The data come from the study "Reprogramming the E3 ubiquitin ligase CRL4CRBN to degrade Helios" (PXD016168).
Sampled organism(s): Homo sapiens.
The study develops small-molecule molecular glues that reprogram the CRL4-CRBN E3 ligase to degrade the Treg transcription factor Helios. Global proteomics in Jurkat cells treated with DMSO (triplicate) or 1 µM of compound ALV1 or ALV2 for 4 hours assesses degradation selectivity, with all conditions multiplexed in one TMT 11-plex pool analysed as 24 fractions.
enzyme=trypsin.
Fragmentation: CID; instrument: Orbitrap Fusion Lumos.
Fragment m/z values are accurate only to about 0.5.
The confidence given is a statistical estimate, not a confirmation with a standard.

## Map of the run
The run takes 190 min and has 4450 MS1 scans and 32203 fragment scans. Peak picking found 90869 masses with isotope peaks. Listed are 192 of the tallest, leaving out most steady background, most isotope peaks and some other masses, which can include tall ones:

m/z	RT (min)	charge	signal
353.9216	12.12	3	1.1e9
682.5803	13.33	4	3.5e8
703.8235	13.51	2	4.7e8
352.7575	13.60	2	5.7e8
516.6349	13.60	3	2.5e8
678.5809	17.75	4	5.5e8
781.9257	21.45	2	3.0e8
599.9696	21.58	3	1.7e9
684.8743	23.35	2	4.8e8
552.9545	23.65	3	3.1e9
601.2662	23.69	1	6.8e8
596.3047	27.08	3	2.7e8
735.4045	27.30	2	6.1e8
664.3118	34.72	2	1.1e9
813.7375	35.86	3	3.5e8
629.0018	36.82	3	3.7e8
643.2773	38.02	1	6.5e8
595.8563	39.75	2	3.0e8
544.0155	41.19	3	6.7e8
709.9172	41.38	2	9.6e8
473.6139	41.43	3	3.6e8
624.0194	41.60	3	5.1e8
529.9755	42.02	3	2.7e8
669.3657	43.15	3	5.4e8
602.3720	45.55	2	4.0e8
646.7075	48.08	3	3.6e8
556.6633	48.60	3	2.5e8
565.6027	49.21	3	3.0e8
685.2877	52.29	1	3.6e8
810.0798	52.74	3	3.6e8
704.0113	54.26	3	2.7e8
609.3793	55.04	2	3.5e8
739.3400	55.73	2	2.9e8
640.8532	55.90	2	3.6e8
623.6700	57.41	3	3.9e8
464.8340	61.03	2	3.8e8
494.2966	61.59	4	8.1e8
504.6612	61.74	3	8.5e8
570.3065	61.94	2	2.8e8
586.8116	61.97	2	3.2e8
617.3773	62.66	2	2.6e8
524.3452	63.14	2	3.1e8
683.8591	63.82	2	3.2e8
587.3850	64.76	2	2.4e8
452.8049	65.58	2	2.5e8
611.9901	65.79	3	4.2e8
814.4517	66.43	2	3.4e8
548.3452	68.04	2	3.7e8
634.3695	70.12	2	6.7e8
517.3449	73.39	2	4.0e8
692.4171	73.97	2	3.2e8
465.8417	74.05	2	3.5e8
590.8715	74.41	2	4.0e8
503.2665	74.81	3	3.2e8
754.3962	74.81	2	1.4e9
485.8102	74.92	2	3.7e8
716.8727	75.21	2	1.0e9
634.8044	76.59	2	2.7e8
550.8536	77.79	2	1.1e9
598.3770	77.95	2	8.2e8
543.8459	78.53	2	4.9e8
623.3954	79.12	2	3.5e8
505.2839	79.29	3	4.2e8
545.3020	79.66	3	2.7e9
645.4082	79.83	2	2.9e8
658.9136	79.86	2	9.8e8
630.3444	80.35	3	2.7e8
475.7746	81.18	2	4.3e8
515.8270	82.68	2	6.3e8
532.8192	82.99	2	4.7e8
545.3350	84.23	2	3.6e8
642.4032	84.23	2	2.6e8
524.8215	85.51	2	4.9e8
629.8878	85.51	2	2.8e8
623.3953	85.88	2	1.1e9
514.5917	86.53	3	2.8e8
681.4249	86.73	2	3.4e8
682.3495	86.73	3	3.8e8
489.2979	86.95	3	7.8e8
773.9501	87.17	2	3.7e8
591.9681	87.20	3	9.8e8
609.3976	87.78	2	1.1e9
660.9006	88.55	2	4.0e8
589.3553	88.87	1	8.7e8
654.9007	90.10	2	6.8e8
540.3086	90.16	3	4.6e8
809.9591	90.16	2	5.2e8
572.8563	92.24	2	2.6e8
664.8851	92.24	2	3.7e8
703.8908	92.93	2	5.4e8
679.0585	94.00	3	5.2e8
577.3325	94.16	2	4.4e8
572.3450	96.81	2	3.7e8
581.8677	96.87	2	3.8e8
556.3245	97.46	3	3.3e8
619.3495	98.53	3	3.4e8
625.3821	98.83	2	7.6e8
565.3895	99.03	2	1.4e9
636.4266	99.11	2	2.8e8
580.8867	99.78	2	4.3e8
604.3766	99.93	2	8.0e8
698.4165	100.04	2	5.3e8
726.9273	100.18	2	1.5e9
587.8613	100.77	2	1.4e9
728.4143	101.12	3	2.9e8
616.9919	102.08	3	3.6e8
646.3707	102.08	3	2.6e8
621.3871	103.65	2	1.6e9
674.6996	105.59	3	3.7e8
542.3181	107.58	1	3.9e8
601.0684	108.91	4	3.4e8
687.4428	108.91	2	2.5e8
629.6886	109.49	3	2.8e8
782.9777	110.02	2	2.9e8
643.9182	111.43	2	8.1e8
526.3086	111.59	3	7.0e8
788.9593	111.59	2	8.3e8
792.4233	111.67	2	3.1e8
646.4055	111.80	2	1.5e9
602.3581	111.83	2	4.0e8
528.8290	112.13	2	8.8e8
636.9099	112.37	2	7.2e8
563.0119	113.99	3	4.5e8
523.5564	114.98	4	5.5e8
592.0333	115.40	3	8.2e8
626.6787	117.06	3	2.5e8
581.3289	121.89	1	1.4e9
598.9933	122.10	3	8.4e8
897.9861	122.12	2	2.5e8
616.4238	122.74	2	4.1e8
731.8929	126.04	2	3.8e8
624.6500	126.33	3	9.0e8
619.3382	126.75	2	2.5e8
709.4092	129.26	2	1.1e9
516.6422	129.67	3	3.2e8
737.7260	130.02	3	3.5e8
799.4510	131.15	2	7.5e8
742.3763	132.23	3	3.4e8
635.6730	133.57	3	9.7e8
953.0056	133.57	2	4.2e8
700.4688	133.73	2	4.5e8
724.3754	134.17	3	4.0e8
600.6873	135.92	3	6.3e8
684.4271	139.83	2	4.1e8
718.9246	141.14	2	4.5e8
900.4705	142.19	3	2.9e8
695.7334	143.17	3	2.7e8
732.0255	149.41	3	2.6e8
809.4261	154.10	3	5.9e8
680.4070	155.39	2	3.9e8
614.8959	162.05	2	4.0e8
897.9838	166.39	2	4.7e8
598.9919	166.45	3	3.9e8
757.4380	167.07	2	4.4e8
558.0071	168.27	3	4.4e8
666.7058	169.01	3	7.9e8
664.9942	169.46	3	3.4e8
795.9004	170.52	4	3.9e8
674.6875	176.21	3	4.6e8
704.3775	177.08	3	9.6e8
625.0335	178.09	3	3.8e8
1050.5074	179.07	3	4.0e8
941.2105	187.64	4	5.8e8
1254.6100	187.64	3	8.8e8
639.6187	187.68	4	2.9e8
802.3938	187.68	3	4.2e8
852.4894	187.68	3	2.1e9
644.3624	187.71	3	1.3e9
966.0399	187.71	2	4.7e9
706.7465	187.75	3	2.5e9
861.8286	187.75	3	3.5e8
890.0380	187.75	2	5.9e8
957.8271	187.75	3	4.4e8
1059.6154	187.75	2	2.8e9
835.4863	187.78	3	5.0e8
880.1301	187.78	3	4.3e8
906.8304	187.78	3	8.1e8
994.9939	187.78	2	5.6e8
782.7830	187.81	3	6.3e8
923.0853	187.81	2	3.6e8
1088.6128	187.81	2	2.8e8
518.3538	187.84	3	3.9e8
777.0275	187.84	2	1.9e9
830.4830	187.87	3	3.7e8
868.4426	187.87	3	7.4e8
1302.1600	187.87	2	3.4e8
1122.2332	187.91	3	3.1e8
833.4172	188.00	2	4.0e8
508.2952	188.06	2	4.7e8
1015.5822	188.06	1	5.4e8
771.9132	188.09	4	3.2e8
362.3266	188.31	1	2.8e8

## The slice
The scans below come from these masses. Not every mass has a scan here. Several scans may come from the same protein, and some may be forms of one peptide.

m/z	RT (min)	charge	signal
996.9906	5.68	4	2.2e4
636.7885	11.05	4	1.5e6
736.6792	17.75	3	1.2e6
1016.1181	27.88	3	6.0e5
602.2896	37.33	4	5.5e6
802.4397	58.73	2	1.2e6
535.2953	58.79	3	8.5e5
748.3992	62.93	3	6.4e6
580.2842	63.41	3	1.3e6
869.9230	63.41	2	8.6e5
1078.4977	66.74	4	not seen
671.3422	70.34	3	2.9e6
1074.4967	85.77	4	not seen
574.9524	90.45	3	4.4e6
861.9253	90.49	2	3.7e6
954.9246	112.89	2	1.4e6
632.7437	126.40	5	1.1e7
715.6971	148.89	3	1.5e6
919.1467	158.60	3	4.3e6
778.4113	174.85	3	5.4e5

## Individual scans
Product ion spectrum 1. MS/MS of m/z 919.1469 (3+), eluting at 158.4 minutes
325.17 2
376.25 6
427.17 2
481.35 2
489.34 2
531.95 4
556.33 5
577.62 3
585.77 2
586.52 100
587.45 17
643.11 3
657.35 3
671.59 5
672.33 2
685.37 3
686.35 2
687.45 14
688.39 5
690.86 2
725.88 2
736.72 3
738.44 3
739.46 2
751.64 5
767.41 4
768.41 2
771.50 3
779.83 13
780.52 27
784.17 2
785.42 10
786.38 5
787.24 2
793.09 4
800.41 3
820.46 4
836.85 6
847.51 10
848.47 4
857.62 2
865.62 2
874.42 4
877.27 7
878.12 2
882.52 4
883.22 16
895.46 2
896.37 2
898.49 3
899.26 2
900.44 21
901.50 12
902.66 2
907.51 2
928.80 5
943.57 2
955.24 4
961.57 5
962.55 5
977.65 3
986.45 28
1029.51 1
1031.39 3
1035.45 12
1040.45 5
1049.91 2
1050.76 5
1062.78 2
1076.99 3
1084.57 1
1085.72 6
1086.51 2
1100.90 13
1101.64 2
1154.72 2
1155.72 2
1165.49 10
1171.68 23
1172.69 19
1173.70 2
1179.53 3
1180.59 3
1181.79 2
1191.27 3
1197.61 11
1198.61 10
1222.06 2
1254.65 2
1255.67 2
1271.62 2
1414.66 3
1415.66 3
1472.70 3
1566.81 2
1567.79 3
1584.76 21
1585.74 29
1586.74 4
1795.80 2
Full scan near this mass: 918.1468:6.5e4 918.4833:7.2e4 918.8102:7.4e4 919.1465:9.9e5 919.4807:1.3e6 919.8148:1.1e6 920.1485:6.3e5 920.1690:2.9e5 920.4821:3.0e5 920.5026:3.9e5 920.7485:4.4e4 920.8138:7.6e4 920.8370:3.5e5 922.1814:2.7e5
Peptide: LEAIETQDPSLGC(cam)GLPLNC(cam)TPIK(tmt)
ID confidence: 0.99
Source protein: Histone chaperone ASF1B (ASF1B, Q9NVP2)
Interpreted peaks:
mz,ion
376.25,y1
427.17,b4
556.33,b5
586.52,y3 or y8^2+
657.35,b6
671.59,y10^2+
687.45,y4
688.39,y4 13C
751.64,y11^2+
767.41,b7-H2O
768.41,b7-H2O 13C
779.83,y12^2+
785.42,b7
786.38,b7 13C
793.09,b15^2+
847.51,y5
848.47,y5 13C
882.52,b8-H2O
900.44,b8
901.50,b8 13C
961.57,y6
986.45,y16^2+
1035.45,b19^2+
1084.57,b10
1085.72,b20^2+
1100.90,y18^2+
1165.49,y19^2+
1171.68,y8
1172.69,y8 13C
1180.59,b11-NH3
1197.61,b11
1198.61,b11 13C
1254.65,b12
1255.67,b12 13C
1414.66,b13
1415.66,b13 13C
1567.79,b15-NH3
1584.76,b15

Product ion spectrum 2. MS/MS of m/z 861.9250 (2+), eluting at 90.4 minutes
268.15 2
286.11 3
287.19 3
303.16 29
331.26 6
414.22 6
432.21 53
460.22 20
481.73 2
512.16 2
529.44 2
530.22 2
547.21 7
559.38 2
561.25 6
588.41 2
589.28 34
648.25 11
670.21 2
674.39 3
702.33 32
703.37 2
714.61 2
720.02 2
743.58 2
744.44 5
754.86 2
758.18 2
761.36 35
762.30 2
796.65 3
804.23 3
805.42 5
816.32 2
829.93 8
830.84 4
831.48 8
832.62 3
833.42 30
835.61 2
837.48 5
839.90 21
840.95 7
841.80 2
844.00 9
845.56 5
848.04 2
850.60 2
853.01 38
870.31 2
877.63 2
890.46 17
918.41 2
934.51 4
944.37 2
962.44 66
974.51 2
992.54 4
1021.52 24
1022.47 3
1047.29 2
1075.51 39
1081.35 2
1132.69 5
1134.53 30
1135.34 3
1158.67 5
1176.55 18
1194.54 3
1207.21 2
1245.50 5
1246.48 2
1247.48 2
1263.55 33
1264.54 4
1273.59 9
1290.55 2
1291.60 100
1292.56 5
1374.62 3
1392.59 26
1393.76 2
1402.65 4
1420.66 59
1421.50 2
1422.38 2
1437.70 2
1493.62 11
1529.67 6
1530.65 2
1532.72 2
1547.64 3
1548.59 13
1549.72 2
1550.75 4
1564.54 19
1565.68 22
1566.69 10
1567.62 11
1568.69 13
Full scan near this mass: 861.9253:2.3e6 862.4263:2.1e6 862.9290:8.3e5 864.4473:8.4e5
Peptide: (tmt)-TEELMELTDEQR
ID confidence: 0.99
Source protein: Ubiquitin carboxyl-terminal hydrolase 47 (USP47, Q96K76)
Interpreted peaks:
mz,ion
286.11,y2-NH3
303.16,y2 or a1
331.26,b1
414.22,y3-H2O
432.21,y3 or a2
460.22,b2
530.22,y4-NH3
547.21,y4
561.25,a3
589.28,b3
648.25,y5
674.39,a4
702.33,b4
703.37,b4 13C
761.36,y6
762.30,y6 13C
805.42,a5
833.42,b5
853.01,p-H2O^2+
890.46,y7
934.51,a6
962.44,b6
1021.52,y8
1022.47,y8 13C
1075.51,b7
1134.53,y9
1135.34,y9 13C
1158.67,b8-H2O
1176.55,b8
1245.50,y10-H2O
1263.55,y10
1264.54,y10 13C
1273.59,b9-H2O
1291.60,b9
1292.56,b9 13C
1374.62,y11-H2O
1392.59,y11
1393.76,y11 13C
1402.65,b10-H2O
1420.66,b10
1421.50,b10 13C
1548.59,b11
1549.72,b11 13C

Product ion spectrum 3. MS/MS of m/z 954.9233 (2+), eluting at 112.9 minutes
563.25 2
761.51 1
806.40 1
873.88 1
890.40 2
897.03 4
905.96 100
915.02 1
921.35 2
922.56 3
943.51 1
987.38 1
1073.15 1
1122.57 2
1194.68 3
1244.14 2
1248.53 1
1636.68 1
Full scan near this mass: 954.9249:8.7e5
Peptide: unassigned

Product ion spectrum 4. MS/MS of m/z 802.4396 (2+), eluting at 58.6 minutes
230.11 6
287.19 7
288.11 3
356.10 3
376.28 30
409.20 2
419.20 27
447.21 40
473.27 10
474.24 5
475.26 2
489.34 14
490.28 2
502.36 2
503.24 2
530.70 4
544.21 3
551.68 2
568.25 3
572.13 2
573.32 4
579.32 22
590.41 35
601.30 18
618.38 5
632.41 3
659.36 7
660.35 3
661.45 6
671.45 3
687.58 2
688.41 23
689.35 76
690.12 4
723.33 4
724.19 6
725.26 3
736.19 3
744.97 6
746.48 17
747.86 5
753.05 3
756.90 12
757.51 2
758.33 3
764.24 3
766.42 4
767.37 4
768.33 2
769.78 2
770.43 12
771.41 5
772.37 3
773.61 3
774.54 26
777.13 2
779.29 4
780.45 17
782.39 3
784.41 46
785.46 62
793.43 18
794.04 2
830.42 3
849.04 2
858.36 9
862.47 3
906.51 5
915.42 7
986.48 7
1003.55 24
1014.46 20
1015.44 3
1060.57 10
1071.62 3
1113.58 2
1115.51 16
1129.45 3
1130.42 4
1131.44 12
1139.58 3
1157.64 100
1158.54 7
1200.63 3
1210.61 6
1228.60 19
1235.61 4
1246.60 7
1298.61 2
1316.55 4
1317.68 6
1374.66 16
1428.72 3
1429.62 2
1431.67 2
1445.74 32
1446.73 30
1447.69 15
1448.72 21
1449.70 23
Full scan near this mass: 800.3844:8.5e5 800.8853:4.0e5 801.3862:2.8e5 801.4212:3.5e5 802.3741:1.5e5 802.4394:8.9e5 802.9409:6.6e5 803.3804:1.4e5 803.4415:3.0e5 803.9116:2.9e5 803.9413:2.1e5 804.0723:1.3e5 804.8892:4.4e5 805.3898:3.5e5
Peptide: (tmt)-GC(cam)PGPC(cam)GVTLK(tmt)
ID confidence: 0.99
Source protein: Rotatin (RTTN, Q86VV8)
Interpreted peaks:
mz,ion
287.19,b1
376.28,y1
419.20,a2
447.21,b2
489.34,y2
490.28,y2 13C
544.21,b3
579.32,y9^2+
590.41,y3
601.30,b4
659.36,y10^2+
671.45,y4-H2O
689.35,y4
746.48,y5
793.43,p-H2O^2+
830.42,a6
858.36,b6
906.51,y6
915.42,b7
1003.55,y7
1014.46,b8
1015.44,b8 13C
1060.57,y8
1115.51,b9
1139.58,y9-H2O
1157.64,y9
1158.54,y9 13C
1200.63,a10
1210.61,b10-H2O
1228.60,b10
1317.68,y10

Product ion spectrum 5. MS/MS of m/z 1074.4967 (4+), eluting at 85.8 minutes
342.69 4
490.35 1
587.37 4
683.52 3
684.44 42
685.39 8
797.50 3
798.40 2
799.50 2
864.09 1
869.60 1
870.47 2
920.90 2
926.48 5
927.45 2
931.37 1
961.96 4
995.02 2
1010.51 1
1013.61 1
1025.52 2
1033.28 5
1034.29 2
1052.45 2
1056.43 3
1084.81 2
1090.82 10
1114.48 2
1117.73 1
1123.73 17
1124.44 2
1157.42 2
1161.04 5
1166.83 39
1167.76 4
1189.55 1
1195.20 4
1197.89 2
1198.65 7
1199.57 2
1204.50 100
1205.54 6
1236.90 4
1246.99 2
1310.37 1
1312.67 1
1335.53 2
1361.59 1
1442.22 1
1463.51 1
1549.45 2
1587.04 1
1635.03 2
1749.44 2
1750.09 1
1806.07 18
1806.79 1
Peptide: (tmt)-NGENTAN(deam)GEENGAHTIANNHTDMMEVDGDVEIPPNK(tmt) isolated at M+1
ID confidence: 0.60
Not ruled out: (tmt)-N(deam)GENTANGEENGAHTIANNHTDMMEVDGDVEIPPNK(tmt) isolated at M+1 (0.20); (tmt)-NGENTANGEEN(deam)GAHTIANNHTDMMEVDGDVEIPPNK(tmt) isolated at M+1 (0.05); another sequence or form (0.15)
Source protein: F-box-like/WD repeat-containing protein TBL1XR1 (TBL1XR1, Q9BZK7)
Interpreted peaks under the best match:
mz,ion
342.69,y4^2+
587.37,y3
684.44,y4
685.39,y4 13C
797.50,y5
799.50,b6-NH3
926.48,y6
927.45,y6 13C
961.96,b25^3+
1033.28,b27^3+
1090.82,b29^3+
1123.73,b30^3+ or y8-NH3
1166.83,b31^3+
1204.50,b32^3+
1246.99,b22^2+
1806.07,b32^2+

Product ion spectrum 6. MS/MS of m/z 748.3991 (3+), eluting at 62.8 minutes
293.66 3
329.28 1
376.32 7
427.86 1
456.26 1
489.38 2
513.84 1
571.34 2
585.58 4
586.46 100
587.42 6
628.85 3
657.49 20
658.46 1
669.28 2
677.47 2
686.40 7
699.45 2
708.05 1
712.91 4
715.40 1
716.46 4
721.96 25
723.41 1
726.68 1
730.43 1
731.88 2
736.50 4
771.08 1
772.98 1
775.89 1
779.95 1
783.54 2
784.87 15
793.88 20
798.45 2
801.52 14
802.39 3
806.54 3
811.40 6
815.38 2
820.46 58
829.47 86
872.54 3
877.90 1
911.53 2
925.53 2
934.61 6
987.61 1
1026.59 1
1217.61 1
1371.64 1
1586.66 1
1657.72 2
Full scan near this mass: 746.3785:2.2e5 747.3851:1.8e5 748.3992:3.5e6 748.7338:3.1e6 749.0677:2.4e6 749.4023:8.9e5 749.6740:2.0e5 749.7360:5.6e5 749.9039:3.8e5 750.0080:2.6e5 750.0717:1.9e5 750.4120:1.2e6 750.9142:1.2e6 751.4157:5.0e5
Peptide: K(tmt)PEDVLDDDDAGSAPLK(tmt)
ID confidence: 0.70
Not ruled out: (tmt)-KPEDVLDDDDAGSAPLK(tmt) (0.30)
These differ only in where the modification sits.
Source protein: Basigin (BSG, P35613)
Interpreted peaks under the best match:
mz,ion
293.66,y3^2+
376.32,y1
586.46,y3
587.42,y3 13C
628.85,b9^2+
657.49,y4
658.46,y4 13C
686.40,b10^2+
699.45,b4
712.91,b11-H2O^2+
721.96,b11^2+
783.54,y6-H2O
784.87,b13-H2O^2+
793.88,b13^2+
798.45,b5
801.52,y6
802.39,y6 13C
820.46,b14-H2O^2+
829.47,b14^2+
872.54,y7
911.53,b6
987.61,y8
1026.59,b7
1217.61,y10
1371.64,b10
1657.72,b14

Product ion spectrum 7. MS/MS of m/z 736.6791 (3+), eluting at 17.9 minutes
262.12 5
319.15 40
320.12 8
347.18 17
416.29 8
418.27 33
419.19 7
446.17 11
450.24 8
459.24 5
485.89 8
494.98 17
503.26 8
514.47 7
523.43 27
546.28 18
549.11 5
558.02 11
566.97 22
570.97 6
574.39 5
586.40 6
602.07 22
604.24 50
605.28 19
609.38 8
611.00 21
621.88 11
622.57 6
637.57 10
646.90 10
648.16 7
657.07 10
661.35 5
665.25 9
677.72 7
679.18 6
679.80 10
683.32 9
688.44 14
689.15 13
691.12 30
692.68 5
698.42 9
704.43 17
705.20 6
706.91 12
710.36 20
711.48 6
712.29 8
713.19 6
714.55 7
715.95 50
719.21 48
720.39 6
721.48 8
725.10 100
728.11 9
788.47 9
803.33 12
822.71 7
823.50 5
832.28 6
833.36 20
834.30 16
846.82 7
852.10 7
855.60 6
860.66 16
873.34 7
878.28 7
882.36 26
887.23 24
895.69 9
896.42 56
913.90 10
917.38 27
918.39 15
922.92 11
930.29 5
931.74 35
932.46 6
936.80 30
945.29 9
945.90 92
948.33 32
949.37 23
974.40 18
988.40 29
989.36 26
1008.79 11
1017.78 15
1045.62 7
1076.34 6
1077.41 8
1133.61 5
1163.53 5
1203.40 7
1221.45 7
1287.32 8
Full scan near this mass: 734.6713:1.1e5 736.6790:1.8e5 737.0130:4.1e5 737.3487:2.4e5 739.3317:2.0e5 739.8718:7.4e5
Peptide: (tmt)-SVSTPSEAGSQDS(fo)GDGAVGSR
ID confidence: 0.85
Not ruled out: another sequence or form (0.15)
Source protein: Cytoplasmic dynein 1 intermediate chain 2 (DYNC1I2, Q13409)
Interpreted peaks:
mz,ion
262.12,y2
319.15,y3
416.29,b2
418.27,y4
419.19,y4 13C
503.26,b3
546.28,y6
566.97,b10^2+
604.24,b4
605.28,b4 13C
611.00,y13^2+
621.88,b11-H2O^2+
661.35,y7
683.32,b5-H2O
688.44,b12^2+
788.47,b6
803.33,y17^2+
833.36,y9
860.66,b16^2+
917.38,b7
918.39,b7 13C
930.29,y10-H2O
945.90,b18^2+
948.33,y10
949.37,y10 13C
974.40,b19^2+
988.40,b8
1045.62,b9
1076.34,y11
1163.53,y12
1203.40,y13-NH3

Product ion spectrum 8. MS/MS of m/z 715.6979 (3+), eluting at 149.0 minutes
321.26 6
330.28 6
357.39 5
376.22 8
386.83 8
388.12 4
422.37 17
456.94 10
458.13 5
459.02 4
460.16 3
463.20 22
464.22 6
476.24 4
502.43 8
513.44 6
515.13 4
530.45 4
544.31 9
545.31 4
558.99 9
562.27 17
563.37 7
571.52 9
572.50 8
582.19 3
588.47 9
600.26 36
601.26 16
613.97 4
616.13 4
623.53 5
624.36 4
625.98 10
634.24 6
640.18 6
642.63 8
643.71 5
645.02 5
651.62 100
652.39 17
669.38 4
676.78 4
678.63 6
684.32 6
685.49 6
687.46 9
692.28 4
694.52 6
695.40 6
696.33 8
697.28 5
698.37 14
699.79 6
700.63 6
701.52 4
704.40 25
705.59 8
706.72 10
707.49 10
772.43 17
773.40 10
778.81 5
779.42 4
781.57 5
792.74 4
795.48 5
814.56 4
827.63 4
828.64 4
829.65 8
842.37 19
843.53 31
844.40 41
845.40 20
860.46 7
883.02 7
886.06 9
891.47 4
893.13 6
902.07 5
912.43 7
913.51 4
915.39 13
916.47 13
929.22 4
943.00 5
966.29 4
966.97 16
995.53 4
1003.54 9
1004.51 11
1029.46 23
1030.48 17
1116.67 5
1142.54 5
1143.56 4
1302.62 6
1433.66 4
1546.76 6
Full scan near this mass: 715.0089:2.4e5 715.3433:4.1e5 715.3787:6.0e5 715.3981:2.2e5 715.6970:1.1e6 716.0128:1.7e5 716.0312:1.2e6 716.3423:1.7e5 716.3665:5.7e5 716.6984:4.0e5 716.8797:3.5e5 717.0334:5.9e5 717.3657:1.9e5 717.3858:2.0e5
Peptide: (tmt)-SGTSPLAC(cam)LNAMLHSNSR
ID confidence: 0.99
Source protein: Polycomb group protein ASXL1 (ASXL1, Q8IXJ9)
Interpreted peaks:
mz,ion
376.22,y3
422.37,b7^2+
463.20,y4
464.22,y4 13C
502.43,b8^2+
544.31,b4-H2O
558.99,b9^2+
562.27,b4
563.37,b4 13C
600.26,y5
601.26,y5 13C
651.62,b11^2+ or y11^2+
687.46,y12^2+
696.33,y6-NH3
772.43,b6
842.37,b14^2+
843.53,b7
844.40,y7
845.40,y7 13C
915.39,y8
1003.54,b8
1029.46,y9
1030.48,y9 13C
1116.67,b9
1142.54,y10
1143.56,y10 13C
1302.62,y11

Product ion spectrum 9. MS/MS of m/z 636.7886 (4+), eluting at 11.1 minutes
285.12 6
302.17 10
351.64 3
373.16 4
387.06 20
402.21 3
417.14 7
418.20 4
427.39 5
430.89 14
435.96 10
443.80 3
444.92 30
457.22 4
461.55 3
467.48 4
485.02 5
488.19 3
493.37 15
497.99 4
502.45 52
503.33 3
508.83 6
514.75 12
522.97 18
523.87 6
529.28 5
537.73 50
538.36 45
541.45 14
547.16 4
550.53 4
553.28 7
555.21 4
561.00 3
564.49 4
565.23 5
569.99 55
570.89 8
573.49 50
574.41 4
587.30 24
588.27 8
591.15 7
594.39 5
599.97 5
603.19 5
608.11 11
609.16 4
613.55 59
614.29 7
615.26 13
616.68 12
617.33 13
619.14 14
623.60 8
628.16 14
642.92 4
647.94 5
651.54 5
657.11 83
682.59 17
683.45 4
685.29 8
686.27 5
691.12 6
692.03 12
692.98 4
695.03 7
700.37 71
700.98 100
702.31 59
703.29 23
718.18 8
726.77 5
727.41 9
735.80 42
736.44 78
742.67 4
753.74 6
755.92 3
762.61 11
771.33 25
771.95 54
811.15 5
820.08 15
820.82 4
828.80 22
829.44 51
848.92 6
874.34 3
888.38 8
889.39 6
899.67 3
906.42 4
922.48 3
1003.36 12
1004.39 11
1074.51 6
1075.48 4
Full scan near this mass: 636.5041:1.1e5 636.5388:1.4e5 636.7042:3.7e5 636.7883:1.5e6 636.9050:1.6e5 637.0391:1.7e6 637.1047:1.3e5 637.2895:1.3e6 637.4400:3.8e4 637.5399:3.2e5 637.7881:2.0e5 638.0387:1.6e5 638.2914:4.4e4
Peptide: (tmt)-GDGQDWDAASSSGSSSHAHVNSR
ID confidence: 0.99
Source protein: Rotatin (RTTN, Q86VV8)
Interpreted peaks:
mz,ion
402.21,b2
514.75,y16^3+
541.45,y10^2+
569.99,y11^2+
587.30,b4
588.27,b4 13C
613.55,y12^2+
615.26,y18^3+
657.11,y13^2+
700.37,y14^2+
702.31,b5
703.29,b5 13C
735.80,y15^2+
771.33,y16^2+
828.80,y17^2+
888.38,b6
1003.36,b7
1074.51,b8
1075.48,b8 13C

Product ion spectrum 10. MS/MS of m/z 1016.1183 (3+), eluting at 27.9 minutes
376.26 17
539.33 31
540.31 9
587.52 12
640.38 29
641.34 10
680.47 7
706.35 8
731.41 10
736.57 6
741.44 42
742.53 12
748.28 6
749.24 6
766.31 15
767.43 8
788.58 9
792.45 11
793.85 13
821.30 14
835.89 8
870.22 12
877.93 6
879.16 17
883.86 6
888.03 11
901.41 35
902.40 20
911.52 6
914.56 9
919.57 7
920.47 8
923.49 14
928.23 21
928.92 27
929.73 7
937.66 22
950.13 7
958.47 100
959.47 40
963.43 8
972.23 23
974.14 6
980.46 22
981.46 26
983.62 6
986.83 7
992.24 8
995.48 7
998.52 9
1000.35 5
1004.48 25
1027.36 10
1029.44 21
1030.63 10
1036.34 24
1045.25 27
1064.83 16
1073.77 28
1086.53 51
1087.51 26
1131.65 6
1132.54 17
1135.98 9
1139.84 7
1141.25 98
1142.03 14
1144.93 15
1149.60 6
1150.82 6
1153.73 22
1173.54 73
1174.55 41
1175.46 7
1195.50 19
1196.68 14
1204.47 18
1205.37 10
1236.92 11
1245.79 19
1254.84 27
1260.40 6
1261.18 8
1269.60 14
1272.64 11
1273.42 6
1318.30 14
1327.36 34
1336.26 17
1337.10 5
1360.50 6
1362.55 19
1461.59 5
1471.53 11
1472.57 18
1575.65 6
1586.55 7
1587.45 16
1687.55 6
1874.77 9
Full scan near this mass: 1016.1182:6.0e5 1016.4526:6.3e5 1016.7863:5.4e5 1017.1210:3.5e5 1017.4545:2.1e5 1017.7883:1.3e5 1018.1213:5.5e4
Peptide: YC(cam)ADQQPENHEVDTSVSGAGC(cam)TTYK(tmt)
ID confidence: 0.99
Source protein: RAB7A-interacting MON1-CCZ1 complex subunit 1 (RIMOC1, A6NDU8)
Interpreted peaks:
mz,ion
376.26,y1
539.33,y2
540.31,y2 13C
587.52,y9^2+
640.38,y3
641.34,y3 13C
680.47,y11^2+
736.57,b12^2+
741.44,y4
742.53,y4 13C
748.28,b6-H2O
749.24,b6-NH3
766.31,b6
767.43,b6 13C
788.58,y13^2+
793.85,b13^2+
888.03,b15^2+
901.41,y5
937.66,b16^2+
958.47,y6
959.47,y6 13C
992.24,b8
1000.35,b18-H2O^2+
1029.44,y7
1030.63,y7 13C
1045.25,b19^2+
1073.77,b20^2+
1086.53,y8
1087.51,y8 13C
1141.25,y19^2+
1144.93,b21-NH3^2+ or b21-H2O^2+
1153.73,b21^2+
1173.54,y9
1174.55,y9 13C
1204.47,b22^2+
1254.84,b23^2+
1272.64,y10
1336.26,b24^2+
1362.55,y23^2+
1471.53,b12
1575.65,y13
1586.55,b13
1687.55,b14

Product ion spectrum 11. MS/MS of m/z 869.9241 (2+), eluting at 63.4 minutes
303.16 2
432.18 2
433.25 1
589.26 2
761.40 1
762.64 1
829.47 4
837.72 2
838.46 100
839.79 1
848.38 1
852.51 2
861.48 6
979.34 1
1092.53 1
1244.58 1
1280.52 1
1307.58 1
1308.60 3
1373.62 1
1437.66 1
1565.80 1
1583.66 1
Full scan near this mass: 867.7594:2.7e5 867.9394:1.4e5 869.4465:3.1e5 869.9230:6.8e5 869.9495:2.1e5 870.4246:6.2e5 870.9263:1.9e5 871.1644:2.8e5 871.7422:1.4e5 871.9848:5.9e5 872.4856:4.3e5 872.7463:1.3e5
Peptide: (tmt)-TEELM(ox)ELTDEQR
ID confidence: 0.90
Source protein: Ubiquitin carboxyl-terminal hydrolase 47 (USP47, Q96K76)
Interpreted peaks:
mz,ion
432.18,y3
589.26,b3
1307.58,b9

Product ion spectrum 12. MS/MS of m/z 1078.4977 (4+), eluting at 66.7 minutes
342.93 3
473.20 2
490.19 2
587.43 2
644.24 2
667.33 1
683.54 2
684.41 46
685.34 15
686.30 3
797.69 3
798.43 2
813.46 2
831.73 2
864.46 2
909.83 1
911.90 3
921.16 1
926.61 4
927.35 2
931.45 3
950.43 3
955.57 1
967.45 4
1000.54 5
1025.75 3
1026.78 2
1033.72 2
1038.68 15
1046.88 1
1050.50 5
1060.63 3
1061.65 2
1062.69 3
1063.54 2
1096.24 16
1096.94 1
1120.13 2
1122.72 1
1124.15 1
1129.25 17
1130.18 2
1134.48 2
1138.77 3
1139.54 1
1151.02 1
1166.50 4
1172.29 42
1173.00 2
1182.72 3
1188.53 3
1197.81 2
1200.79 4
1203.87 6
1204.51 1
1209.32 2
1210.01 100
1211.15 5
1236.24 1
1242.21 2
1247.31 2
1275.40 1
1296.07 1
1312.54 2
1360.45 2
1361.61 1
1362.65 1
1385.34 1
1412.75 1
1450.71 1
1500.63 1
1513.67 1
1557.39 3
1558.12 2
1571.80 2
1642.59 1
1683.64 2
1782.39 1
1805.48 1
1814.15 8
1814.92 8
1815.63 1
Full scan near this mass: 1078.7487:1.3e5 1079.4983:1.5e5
Peptide: (tmt)-NGENTAN(deam)GEENGAHTIANNHTDM(ox)MEVDGDVEIPPNK(tmt) isolated at M+1
ID confidence: 0.65
Not ruled out: (tmt)-NGENTANGEEN(deam)GAHTIANNHTDM(ox)MEVDGDVEIPPNK(tmt) isolated at M+1 (0.15); (tmt)-N(deam)GENTANGEENGAHTIANNHTDM(ox)MEVDGDVEIPPNK(tmt) isolated at M+1 (0.05)
Source protein: F-box-like/WD repeat-containing protein TBL1XR1 (TBL1XR1, Q9BZK7)
Interpreted peaks under the best match:
mz,ion
342.93,y4^2+
587.43,y3
684.41,y4
685.34,y4 13C
797.69,y5
798.43,b6-H2O
926.61,y6
931.45,b7
1025.75,y7
1026.78,y7 13C
1038.68,b27^3+
1096.24,b29^3+
1129.25,b30^3+
1134.48,y18-H2O^2+
1138.77,b20^2+
1172.29,b31^3+
1197.81,y9
1200.79,y19^2+
1210.01,b32^3+
1557.39,b27^2+
1814.15,b32^2+

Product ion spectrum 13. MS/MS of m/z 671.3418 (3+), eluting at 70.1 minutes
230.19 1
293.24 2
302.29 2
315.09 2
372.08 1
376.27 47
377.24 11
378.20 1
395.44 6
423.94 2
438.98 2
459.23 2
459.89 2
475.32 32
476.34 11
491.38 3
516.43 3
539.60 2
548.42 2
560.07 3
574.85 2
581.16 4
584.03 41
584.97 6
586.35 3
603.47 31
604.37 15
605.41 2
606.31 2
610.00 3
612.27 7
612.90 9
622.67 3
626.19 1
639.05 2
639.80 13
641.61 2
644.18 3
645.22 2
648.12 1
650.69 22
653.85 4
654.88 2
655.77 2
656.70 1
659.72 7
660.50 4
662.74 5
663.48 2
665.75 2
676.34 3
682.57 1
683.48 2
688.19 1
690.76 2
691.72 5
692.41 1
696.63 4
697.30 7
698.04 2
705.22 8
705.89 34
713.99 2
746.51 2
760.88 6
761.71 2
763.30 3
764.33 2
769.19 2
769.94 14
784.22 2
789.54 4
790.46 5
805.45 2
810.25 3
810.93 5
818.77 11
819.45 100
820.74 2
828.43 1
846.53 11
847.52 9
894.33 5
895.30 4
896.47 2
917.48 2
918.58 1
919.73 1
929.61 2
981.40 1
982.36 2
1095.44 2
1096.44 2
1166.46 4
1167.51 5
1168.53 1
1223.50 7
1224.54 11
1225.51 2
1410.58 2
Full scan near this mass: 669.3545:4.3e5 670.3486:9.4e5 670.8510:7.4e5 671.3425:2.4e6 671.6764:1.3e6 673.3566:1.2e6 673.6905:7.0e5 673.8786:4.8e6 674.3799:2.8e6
Peptide: (tmt)-TNC(cam)ASMSNAGWQVK(tmt)
ID confidence: 0.99
Source protein: cAMP-regulated phosphoprotein 21 (ARPP21, Q9UBL0)
Interpreted peaks:
mz,ion
376.27,y1
377.24,y1 13C
423.94,y5^2+
459.23,y6^2+
475.32,y2
476.34,y2 13C
491.38,b7^2+
516.43,y7^2+
574.85,b9-H2O^2+
584.03,b9^2+
586.35,y3-NH3
603.47,y3
604.37,y3 13C
612.27,b10^2+
676.34,b4
705.22,b11^2+
763.30,b5
764.33,b5 13C
789.54,y4
818.77,b13^2+
846.53,y5
894.33,b6
981.40,b7
1095.44,b8
1166.46,b9
1223.50,b10

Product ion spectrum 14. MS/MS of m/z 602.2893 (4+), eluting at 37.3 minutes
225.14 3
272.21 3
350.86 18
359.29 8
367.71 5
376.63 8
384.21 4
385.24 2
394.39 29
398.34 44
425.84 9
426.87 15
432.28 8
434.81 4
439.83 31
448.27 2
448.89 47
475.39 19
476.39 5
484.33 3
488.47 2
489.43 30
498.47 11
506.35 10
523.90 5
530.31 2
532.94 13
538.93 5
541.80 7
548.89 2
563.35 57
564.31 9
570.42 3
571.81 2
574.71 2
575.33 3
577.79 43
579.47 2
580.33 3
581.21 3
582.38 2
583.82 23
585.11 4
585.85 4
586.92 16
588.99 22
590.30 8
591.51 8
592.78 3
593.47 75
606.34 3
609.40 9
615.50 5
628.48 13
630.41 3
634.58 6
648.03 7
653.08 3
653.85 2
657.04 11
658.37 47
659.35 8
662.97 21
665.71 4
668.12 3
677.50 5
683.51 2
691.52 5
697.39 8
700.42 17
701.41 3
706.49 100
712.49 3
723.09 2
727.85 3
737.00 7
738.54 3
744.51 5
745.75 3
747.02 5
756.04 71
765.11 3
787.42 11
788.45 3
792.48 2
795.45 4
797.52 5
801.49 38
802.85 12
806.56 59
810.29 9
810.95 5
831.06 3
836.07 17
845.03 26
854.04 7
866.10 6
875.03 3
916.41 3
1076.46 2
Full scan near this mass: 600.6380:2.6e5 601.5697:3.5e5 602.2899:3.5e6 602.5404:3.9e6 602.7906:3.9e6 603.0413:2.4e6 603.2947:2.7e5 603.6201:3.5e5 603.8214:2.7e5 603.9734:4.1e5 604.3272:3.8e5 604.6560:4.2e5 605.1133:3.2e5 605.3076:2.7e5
Peptide: (tmt)-TTPEHTVSFTC(cam)ESHGFSPR
ID confidence: 0.99
Source protein: Signal-regulatory protein gamma (SIRPG, Q9P1W8)
Interpreted peaks:
mz,ion
272.21,y2
350.86,y6^2+
359.29,y3
394.39,y7^2+
398.34,b5^2+
432.28,b2
448.89,b6^2+
489.43,y4-NH3 or b7-H2O^2+
498.47,b7^2+ or y13-H2O^3+
506.35,y4
538.93,y9^2+
563.35,y5
564.31,y5 13C
583.82,y15^3+
657.04,b10-H2O^2+
658.37,b4
659.35,b4 13C
662.97,y11^2+
700.42,y6
701.41,y6 13C
706.49,y12^2+
756.04,y13^2+
787.42,y7
788.45,y7 13C
795.45,b5
801.49,b12-H2O^2+
806.56,y14^2+
810.29,b12^2+
845.03,b13-H2O^2+
854.04,b13^2+
875.03,y15^2+
916.41,y8
1076.46,y9

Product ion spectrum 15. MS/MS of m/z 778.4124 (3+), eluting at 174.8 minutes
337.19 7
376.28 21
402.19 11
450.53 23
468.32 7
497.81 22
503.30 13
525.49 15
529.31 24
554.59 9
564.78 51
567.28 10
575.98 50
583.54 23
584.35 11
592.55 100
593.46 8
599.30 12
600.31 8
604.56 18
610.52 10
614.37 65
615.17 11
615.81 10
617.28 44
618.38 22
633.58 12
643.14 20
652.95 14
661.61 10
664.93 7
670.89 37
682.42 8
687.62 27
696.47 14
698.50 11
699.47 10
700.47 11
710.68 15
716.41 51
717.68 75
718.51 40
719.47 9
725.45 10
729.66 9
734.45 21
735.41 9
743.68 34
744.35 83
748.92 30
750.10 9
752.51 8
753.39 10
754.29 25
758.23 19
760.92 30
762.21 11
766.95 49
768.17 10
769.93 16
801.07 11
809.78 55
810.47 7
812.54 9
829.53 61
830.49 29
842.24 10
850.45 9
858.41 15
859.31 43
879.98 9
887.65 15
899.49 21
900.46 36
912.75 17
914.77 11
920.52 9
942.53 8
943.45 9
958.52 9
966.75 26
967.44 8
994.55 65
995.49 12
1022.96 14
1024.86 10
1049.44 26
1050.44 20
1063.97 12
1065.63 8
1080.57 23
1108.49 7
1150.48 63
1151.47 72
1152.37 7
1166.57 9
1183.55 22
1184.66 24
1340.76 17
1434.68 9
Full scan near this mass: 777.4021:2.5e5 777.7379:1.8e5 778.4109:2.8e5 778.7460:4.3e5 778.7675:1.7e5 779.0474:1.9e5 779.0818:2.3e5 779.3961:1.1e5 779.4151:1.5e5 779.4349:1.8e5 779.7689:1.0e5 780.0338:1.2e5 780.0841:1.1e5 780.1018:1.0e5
Peptide: (tmt)-GEEIDFETPGSILVNTNLR
ID confidence: 0.99
Source protein: Polycomb group protein ASXL1 (ASXL1, Q8IXJ9)
Interpreted peaks:
mz,ion
402.19,y3
503.30,y4
592.55,y11^2+
599.30,y5-H2O
617.28,y5
618.38,y5 13C
652.95,b10^2+
696.47,b11^2+
716.41,y6
809.78,b13^2+
829.53,y7
830.49,y7 13C
859.31,b14^2+
942.53,y8
1049.44,b7
1050.44,b7 13C
1150.48,b8
1183.55,y11

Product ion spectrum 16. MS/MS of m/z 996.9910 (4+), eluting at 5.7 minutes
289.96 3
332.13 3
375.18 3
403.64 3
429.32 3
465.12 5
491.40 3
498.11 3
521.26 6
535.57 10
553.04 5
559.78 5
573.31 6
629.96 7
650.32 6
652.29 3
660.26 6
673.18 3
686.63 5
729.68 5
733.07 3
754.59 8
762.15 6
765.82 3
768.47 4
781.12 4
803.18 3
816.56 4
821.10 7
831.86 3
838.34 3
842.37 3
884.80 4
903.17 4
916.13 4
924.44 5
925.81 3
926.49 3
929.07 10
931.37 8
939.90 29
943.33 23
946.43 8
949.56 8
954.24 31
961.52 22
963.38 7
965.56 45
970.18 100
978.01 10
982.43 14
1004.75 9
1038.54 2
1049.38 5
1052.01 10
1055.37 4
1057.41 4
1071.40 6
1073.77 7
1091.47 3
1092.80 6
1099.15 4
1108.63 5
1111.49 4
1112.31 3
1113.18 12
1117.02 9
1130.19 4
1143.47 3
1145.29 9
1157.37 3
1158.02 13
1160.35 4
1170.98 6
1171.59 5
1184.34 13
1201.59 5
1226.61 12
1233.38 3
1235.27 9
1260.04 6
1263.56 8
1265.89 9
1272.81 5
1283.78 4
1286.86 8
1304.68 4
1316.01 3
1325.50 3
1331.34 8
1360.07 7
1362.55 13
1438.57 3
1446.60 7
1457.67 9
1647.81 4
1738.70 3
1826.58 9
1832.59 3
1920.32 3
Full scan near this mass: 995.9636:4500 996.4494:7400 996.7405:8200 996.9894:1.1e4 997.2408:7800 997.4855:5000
Peptide: none found

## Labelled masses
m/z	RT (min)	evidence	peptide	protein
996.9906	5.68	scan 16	unassigned	-
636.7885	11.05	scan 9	(tmt)-GDGQDWDAASSSGSSSHAHVNSR	RTTN
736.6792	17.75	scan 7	(tmt)-SVSTPSEAGSQDS(fo)GDGAVGSR	DYNC1I2
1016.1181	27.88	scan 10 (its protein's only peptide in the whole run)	YC(cam)ADQQPENHEVDTSVSGAGC(cam)TTYK(tmt)	RIMOC1 (rests on one peptide)
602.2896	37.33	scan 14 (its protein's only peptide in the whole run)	(tmt)-TTPEHTVSFTC(cam)ESHGFSPR	SIRPG (rests on one peptide)
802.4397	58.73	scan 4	(tmt)-GC(cam)PGPC(cam)GVTLK(tmt)	RTTN
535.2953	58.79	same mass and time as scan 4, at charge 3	(tmt)-GC(cam)PGPC(cam)GVTLK(tmt)	RTTN
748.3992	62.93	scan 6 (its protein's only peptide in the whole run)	K(tmt)PEDVLDDDDAGSAPLK(tmt) (site uncertain)	BSG (rests on one peptide)
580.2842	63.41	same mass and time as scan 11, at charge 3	(tmt)-TEELM(ox)ELTDEQR	USP47
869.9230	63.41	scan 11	(tmt)-TEELM(ox)ELTDEQR	USP47
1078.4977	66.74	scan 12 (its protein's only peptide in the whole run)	(tmt)-NGENTAN(deam)GEENGAHTIANNHTDM(ox)MEVDGDVEIPPNK(tmt) isolated at M+1 (uncertain)	TBL1XR1 (rests on one peptide)
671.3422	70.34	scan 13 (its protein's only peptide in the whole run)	(tmt)-TNC(cam)ASMSNAGWQVK(tmt)	ARPP21 (rests on one peptide)
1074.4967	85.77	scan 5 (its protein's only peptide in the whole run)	(tmt)-NGENTAN(deam)GEENGAHTIANNHTDMMEVDGDVEIPPNK(tmt) isolated at M+1 (uncertain)	TBL1XR1 (rests on one peptide)
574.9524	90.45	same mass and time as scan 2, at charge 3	(tmt)-TEELMELTDEQR	USP47
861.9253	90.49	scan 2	(tmt)-TEELMELTDEQR	USP47
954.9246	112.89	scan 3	unassigned	-
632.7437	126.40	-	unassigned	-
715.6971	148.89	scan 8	(tmt)-SGTSPLAC(cam)LNAMLHSNSR	ASXL1
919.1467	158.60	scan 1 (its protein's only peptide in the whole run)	LEAIETQDPSLGC(cam)GLPLNC(cam)TPIK(tmt)	ASF1B (rests on one peptide)
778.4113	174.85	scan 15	(tmt)-GEEIDFETPGSILVNTNLR	ASXL1

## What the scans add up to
- Scans 4 and 9: 2 peptides of Rotatin (RTTN, Q86VV8). These scans cover residues 325-347 and 1108-1118 of its 2226 residues.
- Scans 8 and 15: 2 peptides of Polycomb group protein ASXL1 (ASXL1, Q8IXJ9). These scans cover residues 48-65 and 247-265 of its 1541 residues.